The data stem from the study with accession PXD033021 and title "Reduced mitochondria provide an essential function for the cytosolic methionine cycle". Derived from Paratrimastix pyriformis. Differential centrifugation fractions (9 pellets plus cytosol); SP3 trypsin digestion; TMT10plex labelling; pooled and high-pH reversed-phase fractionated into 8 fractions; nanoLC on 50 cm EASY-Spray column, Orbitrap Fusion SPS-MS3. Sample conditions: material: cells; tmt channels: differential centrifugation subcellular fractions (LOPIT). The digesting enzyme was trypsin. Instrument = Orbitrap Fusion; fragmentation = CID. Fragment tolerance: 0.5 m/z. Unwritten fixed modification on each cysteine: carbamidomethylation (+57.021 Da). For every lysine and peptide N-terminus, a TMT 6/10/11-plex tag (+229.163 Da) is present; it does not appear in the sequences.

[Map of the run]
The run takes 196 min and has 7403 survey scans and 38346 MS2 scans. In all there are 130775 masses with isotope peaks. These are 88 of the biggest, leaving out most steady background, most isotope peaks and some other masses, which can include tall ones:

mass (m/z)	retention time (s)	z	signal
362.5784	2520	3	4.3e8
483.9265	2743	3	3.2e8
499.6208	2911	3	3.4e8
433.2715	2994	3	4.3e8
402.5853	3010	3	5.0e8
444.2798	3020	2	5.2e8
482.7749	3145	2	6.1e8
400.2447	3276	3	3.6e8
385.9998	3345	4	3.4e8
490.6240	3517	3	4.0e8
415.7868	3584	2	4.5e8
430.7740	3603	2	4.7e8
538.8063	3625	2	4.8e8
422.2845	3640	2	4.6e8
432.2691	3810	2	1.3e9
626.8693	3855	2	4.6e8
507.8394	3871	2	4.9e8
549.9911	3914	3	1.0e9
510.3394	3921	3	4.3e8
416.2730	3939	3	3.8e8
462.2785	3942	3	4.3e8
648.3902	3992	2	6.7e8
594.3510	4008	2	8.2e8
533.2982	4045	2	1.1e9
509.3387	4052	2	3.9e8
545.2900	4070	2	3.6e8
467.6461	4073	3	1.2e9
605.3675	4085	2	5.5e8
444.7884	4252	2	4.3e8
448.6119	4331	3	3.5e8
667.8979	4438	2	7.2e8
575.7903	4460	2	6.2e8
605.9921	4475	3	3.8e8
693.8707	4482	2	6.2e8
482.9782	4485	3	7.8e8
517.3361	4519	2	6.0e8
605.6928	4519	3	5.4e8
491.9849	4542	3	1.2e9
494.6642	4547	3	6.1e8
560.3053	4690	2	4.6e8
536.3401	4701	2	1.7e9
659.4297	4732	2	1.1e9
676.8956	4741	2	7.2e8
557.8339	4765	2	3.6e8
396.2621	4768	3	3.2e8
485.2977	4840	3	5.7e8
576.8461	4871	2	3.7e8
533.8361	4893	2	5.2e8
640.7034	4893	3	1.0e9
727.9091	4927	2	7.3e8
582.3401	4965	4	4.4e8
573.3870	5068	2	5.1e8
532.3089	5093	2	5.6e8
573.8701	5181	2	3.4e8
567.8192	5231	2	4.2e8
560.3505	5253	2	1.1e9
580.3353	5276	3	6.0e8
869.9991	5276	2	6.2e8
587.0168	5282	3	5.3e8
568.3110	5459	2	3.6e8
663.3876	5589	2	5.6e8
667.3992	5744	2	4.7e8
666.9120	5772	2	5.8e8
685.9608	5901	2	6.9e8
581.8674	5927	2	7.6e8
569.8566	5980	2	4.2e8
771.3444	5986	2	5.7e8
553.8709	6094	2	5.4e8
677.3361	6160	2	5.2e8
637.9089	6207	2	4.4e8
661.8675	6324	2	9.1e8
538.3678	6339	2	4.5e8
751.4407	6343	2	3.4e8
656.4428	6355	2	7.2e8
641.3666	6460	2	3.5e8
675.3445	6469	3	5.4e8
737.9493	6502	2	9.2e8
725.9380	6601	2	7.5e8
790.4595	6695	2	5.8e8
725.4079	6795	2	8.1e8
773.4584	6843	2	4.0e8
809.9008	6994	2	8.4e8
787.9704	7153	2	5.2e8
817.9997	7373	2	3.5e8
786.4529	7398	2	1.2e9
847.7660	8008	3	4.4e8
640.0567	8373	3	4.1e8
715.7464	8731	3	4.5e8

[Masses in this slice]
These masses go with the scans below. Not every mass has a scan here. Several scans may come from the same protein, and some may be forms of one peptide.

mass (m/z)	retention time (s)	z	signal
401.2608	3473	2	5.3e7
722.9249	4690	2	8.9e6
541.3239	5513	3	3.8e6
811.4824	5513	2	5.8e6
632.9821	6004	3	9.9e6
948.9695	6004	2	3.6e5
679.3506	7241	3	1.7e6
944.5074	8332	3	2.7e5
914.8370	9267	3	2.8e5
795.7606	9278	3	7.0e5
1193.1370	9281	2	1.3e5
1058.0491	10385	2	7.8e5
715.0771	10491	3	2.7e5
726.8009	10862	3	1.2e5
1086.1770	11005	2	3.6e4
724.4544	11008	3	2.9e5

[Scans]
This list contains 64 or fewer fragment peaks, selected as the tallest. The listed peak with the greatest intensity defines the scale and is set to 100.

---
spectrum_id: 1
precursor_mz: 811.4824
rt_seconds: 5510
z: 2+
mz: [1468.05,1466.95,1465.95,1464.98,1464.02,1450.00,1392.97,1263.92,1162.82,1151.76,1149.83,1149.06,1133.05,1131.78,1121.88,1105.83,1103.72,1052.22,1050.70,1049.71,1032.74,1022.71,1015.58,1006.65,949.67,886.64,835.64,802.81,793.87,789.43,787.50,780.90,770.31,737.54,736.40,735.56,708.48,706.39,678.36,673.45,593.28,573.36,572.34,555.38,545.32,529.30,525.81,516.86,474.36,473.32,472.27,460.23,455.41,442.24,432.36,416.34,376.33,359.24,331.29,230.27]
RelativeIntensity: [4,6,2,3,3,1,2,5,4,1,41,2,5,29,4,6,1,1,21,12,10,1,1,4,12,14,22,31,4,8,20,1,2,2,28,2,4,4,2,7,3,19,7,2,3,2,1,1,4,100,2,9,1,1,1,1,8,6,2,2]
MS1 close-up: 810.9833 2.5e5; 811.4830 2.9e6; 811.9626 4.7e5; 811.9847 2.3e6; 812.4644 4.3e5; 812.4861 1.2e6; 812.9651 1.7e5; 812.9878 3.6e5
Explained peaks:
- 376.33: y1
- 473.32: y2
- 572.34: y3
- 673.45: y4
- 787.50: y5
- 886.64: y6
- 1049.71: y7
- 1162.82: y8
- 1263.92: y9
- 460.23: b2
- 573.36: b3
- 736.40: b4
- 835.64: b5
- 949.67: b6
- 1050.70: b7
- 1149.83: b8
- 1131.78: b8-18
- 331.29: a1
- 545.32: a3
- 708.48: a4
- 1032.74: b7-18 or y7-17
- 802.81: precursor-18(2+)
- 474.36: y2 iso1
- 737.54: b4 iso1
Putative peptide: ETLYVNTVPK 0.99

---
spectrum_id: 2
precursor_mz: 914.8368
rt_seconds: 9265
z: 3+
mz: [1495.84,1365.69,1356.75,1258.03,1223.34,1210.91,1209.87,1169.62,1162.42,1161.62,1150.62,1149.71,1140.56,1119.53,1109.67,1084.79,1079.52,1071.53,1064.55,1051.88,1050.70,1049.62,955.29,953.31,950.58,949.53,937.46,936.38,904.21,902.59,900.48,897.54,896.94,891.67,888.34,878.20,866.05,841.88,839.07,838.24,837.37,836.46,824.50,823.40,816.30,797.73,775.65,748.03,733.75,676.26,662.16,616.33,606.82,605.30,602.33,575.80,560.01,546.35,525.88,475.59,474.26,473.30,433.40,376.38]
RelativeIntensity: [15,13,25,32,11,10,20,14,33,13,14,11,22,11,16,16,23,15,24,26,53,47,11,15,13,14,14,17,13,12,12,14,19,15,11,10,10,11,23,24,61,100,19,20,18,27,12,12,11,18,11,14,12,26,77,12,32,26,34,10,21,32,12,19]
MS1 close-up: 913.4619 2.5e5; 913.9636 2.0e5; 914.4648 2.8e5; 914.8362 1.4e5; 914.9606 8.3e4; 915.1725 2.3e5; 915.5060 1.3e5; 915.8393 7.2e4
Explained peaks:
- 376.38: y1
- 602.33: y3
- 836.46: y5
- 949.53: y6
- 475.59: y6(2+)
- 1050.70: y7
- 525.88: y7(2+)
- 1149.71: y8
- 904.21: y14(2+)
- 1140.56: y18(2+)
- 676.26: b4
- 823.40: b5
- 936.38: b6
- 1049.62: b7
- 748.03: b11(2+)
- 797.73: b12(2+)
- 897.54: b14(2+)
- 1071.53: b17(2+)
- 1119.53: b18(2+)
- 837.37: y5 iso1
- 1051.88: y7 iso1
Putative peptide: AYPDFIICLGDVVTLPHPEK 0.99

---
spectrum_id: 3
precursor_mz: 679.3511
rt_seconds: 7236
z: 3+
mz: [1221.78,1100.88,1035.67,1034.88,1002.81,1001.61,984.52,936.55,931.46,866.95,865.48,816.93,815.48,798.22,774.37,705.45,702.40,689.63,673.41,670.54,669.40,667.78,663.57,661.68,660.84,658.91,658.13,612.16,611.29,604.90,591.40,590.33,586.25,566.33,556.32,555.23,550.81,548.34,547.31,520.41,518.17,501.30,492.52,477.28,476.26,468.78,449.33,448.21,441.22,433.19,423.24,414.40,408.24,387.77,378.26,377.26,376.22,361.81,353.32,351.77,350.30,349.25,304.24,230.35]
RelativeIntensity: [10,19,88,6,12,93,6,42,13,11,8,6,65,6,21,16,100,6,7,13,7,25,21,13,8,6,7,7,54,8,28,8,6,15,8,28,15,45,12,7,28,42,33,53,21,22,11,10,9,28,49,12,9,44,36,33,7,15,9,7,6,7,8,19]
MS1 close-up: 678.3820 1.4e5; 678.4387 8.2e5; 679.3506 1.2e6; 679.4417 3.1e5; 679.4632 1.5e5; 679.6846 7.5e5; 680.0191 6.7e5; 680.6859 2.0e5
Explained peaks:
- 304.24: y2
- 441.22: y3
- 555.23: y4
- 702.40: y5
- 351.77: y5(2+)
- 815.48: y6
- 408.24: y6(2+)
- 1001.61: y7
- 501.30: y7(2+)
- 550.81: y8(2+)
- 586.25: y9(2+)
- 591.40: b3
- 705.45: b4
- 353.32: b4(2+)
- 865.48: b5
- 936.55: b6
- 468.78: b6(2+)
- 1035.67: b7
- 1221.78: b8
- 611.29: b8(2+)
- 667.78: b9(2+)
- 866.95: b12(2+)
- 931.46: b13(2+)
- 423.24: y3-18
- 984.52: y7-17
- 492.52: y7-18(2+) or b2
- 673.41: precursor-18(3+)
- 556.32: y4 iso1
- 1002.81: y7 iso1
Putative peptide: YVVNCAVWLFNHER 0.99

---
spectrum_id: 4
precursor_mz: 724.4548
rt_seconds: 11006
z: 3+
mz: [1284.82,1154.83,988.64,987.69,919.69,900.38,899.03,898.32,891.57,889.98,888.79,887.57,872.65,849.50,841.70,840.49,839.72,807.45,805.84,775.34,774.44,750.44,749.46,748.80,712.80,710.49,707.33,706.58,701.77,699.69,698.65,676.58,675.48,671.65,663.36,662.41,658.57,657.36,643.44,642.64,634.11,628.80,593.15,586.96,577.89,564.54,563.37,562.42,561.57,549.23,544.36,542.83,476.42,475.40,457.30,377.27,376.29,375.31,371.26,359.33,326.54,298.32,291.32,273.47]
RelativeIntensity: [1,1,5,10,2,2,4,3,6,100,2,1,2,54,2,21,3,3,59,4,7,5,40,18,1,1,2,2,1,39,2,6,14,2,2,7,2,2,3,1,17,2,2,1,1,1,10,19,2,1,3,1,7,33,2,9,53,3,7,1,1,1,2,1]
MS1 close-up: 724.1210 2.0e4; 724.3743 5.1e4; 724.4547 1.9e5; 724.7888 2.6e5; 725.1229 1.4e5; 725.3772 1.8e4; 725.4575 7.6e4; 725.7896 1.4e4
Explained peaks:
- 376.29: y1
- 475.40: y2
- 562.42: y3
- 675.48: y4
- 774.44: y5
- 662.41: b4
- 987.69: b7
- 699.69: b11(2+)
- 748.80: b12(2+)
- 805.84: b13(2+)
- 849.50: b14(2+)
- 899.03: b15(2+)
- 457.30: y2-18
- 634.11: b10-18(2+)
- 840.49: b14-18(2+) or b14-17(2+)
- 377.27: y1 iso1
- 476.42: y2 iso1
- 663.36: b4 iso1
- 676.58: y4 iso1
- 775.34: y5 iso1
- 988.64: b7 iso1
Putative peptide: AFTLPLDPSLLVLSVK 0.99

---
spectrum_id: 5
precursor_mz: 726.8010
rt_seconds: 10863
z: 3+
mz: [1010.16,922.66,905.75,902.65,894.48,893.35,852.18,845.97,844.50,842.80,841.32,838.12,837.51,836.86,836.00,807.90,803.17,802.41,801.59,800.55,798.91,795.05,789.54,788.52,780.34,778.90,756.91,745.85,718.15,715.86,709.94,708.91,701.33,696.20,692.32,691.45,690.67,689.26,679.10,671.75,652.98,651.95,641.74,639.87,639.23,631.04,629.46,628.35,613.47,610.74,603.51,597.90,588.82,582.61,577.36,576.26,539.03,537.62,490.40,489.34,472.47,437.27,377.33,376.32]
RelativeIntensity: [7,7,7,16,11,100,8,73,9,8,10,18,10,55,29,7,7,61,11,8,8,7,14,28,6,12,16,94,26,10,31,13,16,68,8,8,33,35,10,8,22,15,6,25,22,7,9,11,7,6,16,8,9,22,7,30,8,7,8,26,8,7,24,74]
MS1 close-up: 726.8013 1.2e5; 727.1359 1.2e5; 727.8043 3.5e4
Explained peaks:
- 376.32: y1
- 489.34: y2
- 576.26: y3
- 689.26: y4
- 788.52: y5
- 613.47: y9(2+)
- 628.35: b4
- 639.23: b10(2+)
- 696.20: b11(2+)
- 745.85: b12(2+)
- 802.41: b13(2+)
- 845.97: b14(2+)
- 377.33: y1 iso1
- 490.40: y2 iso1
- 577.36: y3 iso1
- 789.54: y5 iso1
Putative peptide: ALTLPLDPNLLVISLK 0.99

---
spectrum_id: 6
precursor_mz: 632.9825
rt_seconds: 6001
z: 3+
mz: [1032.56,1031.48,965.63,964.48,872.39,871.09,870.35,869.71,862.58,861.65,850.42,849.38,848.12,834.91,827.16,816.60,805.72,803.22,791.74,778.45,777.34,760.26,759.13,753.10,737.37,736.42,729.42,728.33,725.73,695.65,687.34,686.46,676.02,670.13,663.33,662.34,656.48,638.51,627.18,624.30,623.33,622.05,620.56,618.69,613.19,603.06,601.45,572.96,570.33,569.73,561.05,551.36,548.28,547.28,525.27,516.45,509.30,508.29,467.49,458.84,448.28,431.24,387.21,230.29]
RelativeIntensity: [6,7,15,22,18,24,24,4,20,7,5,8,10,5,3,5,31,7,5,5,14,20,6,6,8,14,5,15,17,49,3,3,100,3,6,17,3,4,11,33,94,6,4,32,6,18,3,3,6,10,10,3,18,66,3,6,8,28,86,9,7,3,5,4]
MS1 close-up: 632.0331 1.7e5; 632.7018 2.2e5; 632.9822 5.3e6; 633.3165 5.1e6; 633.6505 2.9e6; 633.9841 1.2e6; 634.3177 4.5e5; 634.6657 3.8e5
Explained peaks:
- 448.28: y3
- 547.28: y4
- 662.34: y5
- 777.34: y6
- 467.49: y7(2+)
- 695.65: y11(2+)
- 753.10: y12(2+)
- 508.29: b2
- 623.33: b3
- 736.42: b4
- 849.38: b5
- 964.48: b6
- 561.05: b7(2+)
- 618.69: b8(2+)
- 676.02: b9(2+)
- 725.73: b10(2+)
- 805.72: b11(2+)
- 431.24: y3-17
- 1031.48: y8-17
- 627.18: precursor-18(3+)
- 509.30: b2 iso1
- 548.28: y4 iso1
- 624.30: b3 iso1
- 663.33: y5 iso1
- 737.37: b4 iso1
- 778.45: y6 iso1
- 850.42: b5 iso1
- 965.63: b6 iso1
- 1032.56: y8-17 iso1
Putative peptide: YDDLLDRDDVCLR 0.99

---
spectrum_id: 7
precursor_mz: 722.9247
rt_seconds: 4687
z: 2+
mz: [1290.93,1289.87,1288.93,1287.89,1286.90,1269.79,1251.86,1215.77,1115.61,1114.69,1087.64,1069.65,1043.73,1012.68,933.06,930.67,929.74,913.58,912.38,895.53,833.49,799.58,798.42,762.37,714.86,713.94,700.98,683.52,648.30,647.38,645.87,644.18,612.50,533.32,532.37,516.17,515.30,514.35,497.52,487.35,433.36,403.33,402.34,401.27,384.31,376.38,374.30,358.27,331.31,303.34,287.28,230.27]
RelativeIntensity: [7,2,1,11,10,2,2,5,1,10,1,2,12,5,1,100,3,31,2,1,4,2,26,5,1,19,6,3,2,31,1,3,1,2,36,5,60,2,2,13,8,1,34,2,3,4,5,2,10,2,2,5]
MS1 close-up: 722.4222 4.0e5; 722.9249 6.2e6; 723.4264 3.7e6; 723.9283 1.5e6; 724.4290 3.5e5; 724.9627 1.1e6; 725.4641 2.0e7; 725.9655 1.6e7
Explained peaks:
- 376.38: y1
- 433.36: y2
- 532.37: y3
- 647.38: y4
- 762.37: y5
- 833.49: y6
- 930.67: y7
- 1043.73: y8
- 1114.69: y9
- 331.31: b1
- 402.34: b2
- 515.30: b3
- 683.52: b5
- 798.42: b6
- 913.58: b7
- 1012.68: b8
- 1069.65: b9
- 514.35: y3-18
- 384.31: b2-18
- 497.52: b3-18
- 895.53: b7-18
- 303.34: a1
- 374.30: a2
- 487.35: a3
- 713.94: precursor-18(2+)
- 403.33: b2 iso1
- 516.17: b3 iso1
- 533.32: y3 iso1
- 648.30: y4 iso1
- 799.58: b6 iso1
- 1115.61: y9 iso1
Putative peptide: TALPADDVGK 0.99

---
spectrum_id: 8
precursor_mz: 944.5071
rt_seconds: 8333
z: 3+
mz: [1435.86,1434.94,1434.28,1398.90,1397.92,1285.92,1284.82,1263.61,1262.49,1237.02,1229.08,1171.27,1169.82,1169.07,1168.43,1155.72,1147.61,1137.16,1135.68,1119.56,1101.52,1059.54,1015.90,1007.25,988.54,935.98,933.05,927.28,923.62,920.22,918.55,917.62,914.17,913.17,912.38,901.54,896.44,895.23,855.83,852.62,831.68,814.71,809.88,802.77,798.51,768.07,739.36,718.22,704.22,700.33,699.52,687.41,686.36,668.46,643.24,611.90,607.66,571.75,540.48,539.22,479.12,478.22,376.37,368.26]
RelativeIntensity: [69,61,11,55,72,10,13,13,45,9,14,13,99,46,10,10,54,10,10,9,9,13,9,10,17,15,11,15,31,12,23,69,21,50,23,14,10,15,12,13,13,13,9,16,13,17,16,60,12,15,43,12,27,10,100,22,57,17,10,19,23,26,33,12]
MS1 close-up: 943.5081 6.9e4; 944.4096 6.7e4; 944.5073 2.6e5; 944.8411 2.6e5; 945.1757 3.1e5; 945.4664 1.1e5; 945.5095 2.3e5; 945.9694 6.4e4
Explained peaks:
- 376.37: y1
- 539.22: y2
- 686.36: y3
- 814.71: y4
- 901.54: y5
- 988.54: y6
- 1135.68: y7
- 1434.94: y10
- 718.22: y10(2+)
- 809.88: y12(2+)
- 917.62: b6
- 607.66: b10(2+)
- 1284.82: b11
- 643.24: b11(2+)
- 1397.92: b12
- 699.52: b12(2+)
- 798.51: b14(2+)
- 668.46: y3-18
- 687.41: y3 iso1
- 918.55: b6 iso1
- 1285.92: b11 iso1
- 1398.90: b12 iso1
Putative peptide: QYGPLEPAGAAIPTTFSSQFYK 0.99

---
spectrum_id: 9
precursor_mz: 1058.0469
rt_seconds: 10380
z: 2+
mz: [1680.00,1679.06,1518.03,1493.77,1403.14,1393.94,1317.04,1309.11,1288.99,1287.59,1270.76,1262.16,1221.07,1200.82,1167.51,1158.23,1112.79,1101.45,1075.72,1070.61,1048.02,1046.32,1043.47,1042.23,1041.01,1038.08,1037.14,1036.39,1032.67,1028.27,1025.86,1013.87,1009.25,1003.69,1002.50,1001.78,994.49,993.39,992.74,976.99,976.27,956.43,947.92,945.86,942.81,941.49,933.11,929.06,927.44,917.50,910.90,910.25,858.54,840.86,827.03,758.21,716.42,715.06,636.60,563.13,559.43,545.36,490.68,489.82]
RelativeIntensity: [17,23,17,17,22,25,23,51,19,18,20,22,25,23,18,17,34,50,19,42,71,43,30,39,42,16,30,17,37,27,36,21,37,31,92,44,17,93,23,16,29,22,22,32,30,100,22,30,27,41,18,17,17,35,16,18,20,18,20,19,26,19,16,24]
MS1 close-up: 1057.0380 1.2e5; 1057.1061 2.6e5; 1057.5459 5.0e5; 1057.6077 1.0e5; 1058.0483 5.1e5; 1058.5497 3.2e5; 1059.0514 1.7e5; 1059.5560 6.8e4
Explained peaks: none
Putative peptide: no reliable match

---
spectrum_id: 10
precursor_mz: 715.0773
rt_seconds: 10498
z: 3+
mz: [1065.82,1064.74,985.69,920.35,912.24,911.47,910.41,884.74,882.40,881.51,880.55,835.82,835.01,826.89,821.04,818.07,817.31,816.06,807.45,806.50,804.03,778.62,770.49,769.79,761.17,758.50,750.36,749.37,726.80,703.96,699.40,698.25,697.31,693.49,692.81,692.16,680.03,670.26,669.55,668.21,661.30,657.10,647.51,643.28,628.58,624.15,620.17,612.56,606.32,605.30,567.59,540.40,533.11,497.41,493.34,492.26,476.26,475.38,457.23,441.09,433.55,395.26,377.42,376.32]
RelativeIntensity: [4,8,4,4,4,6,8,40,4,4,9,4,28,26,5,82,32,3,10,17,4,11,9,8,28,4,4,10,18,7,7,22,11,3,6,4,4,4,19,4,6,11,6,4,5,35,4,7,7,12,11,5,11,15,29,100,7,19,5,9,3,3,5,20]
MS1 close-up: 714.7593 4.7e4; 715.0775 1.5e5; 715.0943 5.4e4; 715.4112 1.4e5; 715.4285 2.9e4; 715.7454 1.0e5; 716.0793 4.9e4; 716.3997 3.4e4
Explained peaks:
- 395.26: y3
- 492.26: y4
- 605.30: y5
- 749.37: y7
- 806.50: y8
- 540.40: y10(2+)
- 880.55: b6
- 1064.74: b8
- 669.55: b10(2+)
- 698.25: b11(2+)
- 726.80: b12(2+)
- 826.89: b14(2+)
- 761.17: b13-18(2+)
- 817.31: b14-18(2+)
- 493.34: y4 iso1
- 750.36: y7 iso1
- 807.45: y8 iso1
- 881.51: b6 iso1
- 1065.82: b8 iso1
Putative peptide: LLPDLVLACIGGSIPGYR 0.99

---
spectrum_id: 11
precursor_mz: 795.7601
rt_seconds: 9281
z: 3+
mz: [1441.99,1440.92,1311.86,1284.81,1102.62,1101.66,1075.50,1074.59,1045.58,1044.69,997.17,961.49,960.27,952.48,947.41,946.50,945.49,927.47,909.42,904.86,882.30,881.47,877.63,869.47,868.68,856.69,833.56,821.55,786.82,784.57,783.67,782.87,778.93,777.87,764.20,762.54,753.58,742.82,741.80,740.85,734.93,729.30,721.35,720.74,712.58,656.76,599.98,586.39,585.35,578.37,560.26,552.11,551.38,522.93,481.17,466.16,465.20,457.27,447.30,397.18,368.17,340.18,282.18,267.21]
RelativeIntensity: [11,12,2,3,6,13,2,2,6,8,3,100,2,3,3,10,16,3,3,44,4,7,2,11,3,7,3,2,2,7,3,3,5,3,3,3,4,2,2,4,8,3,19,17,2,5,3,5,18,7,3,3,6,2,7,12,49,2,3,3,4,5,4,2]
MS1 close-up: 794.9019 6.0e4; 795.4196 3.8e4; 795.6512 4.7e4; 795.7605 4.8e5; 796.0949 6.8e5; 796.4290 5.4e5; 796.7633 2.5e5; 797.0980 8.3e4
Explained peaks:
- 267.21: y2
- 368.17: y3
- 465.20: y4
- 578.37: y5
- 945.49: y10
- 1074.59: y11
- 1284.81: y13
- 457.27: b2
- 585.35: b3
- 753.58: b5
- 881.47: b6
- 1044.69: b7
- 1101.66: b8
- 1311.86: b10
- 1440.92: b11
- 721.35: b11(2+)
- 833.56: b14(2+)
- 904.86: b16(2+)
- 961.49: b17(2+)
- 447.30: y4-18
- 560.26: y5-18
- 466.16: y4 iso1
- 586.39: b3 iso1
- 882.30: b6 iso1
- 946.50: y10 iso1
- 1045.58: b7 iso1
- 1075.50: y11 iso1
- 1102.62: b8 iso1
- 1441.99: b11 iso1
Putative peptide: NLQPAQYGPLEPAGAAIPTTF 0.99

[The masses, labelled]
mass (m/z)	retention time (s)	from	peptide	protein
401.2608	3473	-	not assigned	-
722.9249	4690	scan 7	TALPADDVGK	Uncharacterized protein (A0ABQ8UB27)
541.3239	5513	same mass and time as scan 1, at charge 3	ETLYVNTVPK	Aminoacyl-histidine dipeptidase (A0ABQ8UIW2)
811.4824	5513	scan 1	ETLYVNTVPK	Aminoacyl-histidine dipeptidase (A0ABQ8UIW2)
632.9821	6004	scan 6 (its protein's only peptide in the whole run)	YDDLLDRDDVCLR	EGF-like domain-containing protein (A0ABQ8ULK1) (rests on one peptide)
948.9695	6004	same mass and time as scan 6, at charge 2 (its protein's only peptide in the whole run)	YDDLLDRDDVCLR	EGF-like domain-containing protein (A0ABQ8ULK1) (rests on one peptide)
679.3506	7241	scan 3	YVVNCAVWLFNHER	Ubiquitin-like domain-containing protein (A0ABQ8UMZ7)
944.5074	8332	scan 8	QYGPLEPAGAAIPTTFSSQFYK	Uncharacterized protein (A0ABQ8UB27)
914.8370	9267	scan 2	AYPDFIICLGDVVTLPHPEK	Calcineurin-like phosphoesterase domain-containing protein (A0ABQ8ULV9)
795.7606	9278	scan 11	NLQPAQYGPLEPAGAAIPTTF	Uncharacterized protein (A0ABQ8UB27)
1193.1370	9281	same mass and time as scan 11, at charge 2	NLQPAQYGPLEPAGAAIPTTF	Uncharacterized protein (A0ABQ8UB27)
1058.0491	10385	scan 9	not assigned	-
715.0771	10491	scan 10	LLPDLVLACIGGSIPGYR	Calcineurin-like phosphoesterase domain-containing protein (A0ABQ8ULV9)
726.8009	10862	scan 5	ALTLPLDPNLLVISLK	Ubiquitin-like domain-containing protein (A0ABQ8UMZ7)
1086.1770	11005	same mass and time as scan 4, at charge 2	AFTLPLDPSLLVLSVK	a variant or close relative of Ubiquitin-like domain-containing protein (A0ABQ8UMZ7)
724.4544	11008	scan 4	AFTLPLDPSLLVLSVK	a variant or close relative of Ubiquitin-like domain-containing protein (A0ABQ8UMZ7)

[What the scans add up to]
- Scans 2 and 10: 2 peptides of Calcineurin-like phosphoesterase domain-containing protein (PAPYR_3556, A0ABQ8ULV9). These scans cover residues 58-77 and 138-155 of its 378 residues.
- Scans 3, 4 and 5: 3 peptides of Ubiquitin-like domain-containing protein (PAPYR_3187, A0ABQ8UMZ7) or of its close relatives.
- Scans 7, 8 and 11: 3 peptides of Uncharacterized protein (PAPYR_8241, A0ABQ8UB27). These scans cover residues 317-343 and 359-368 of its 389 residues.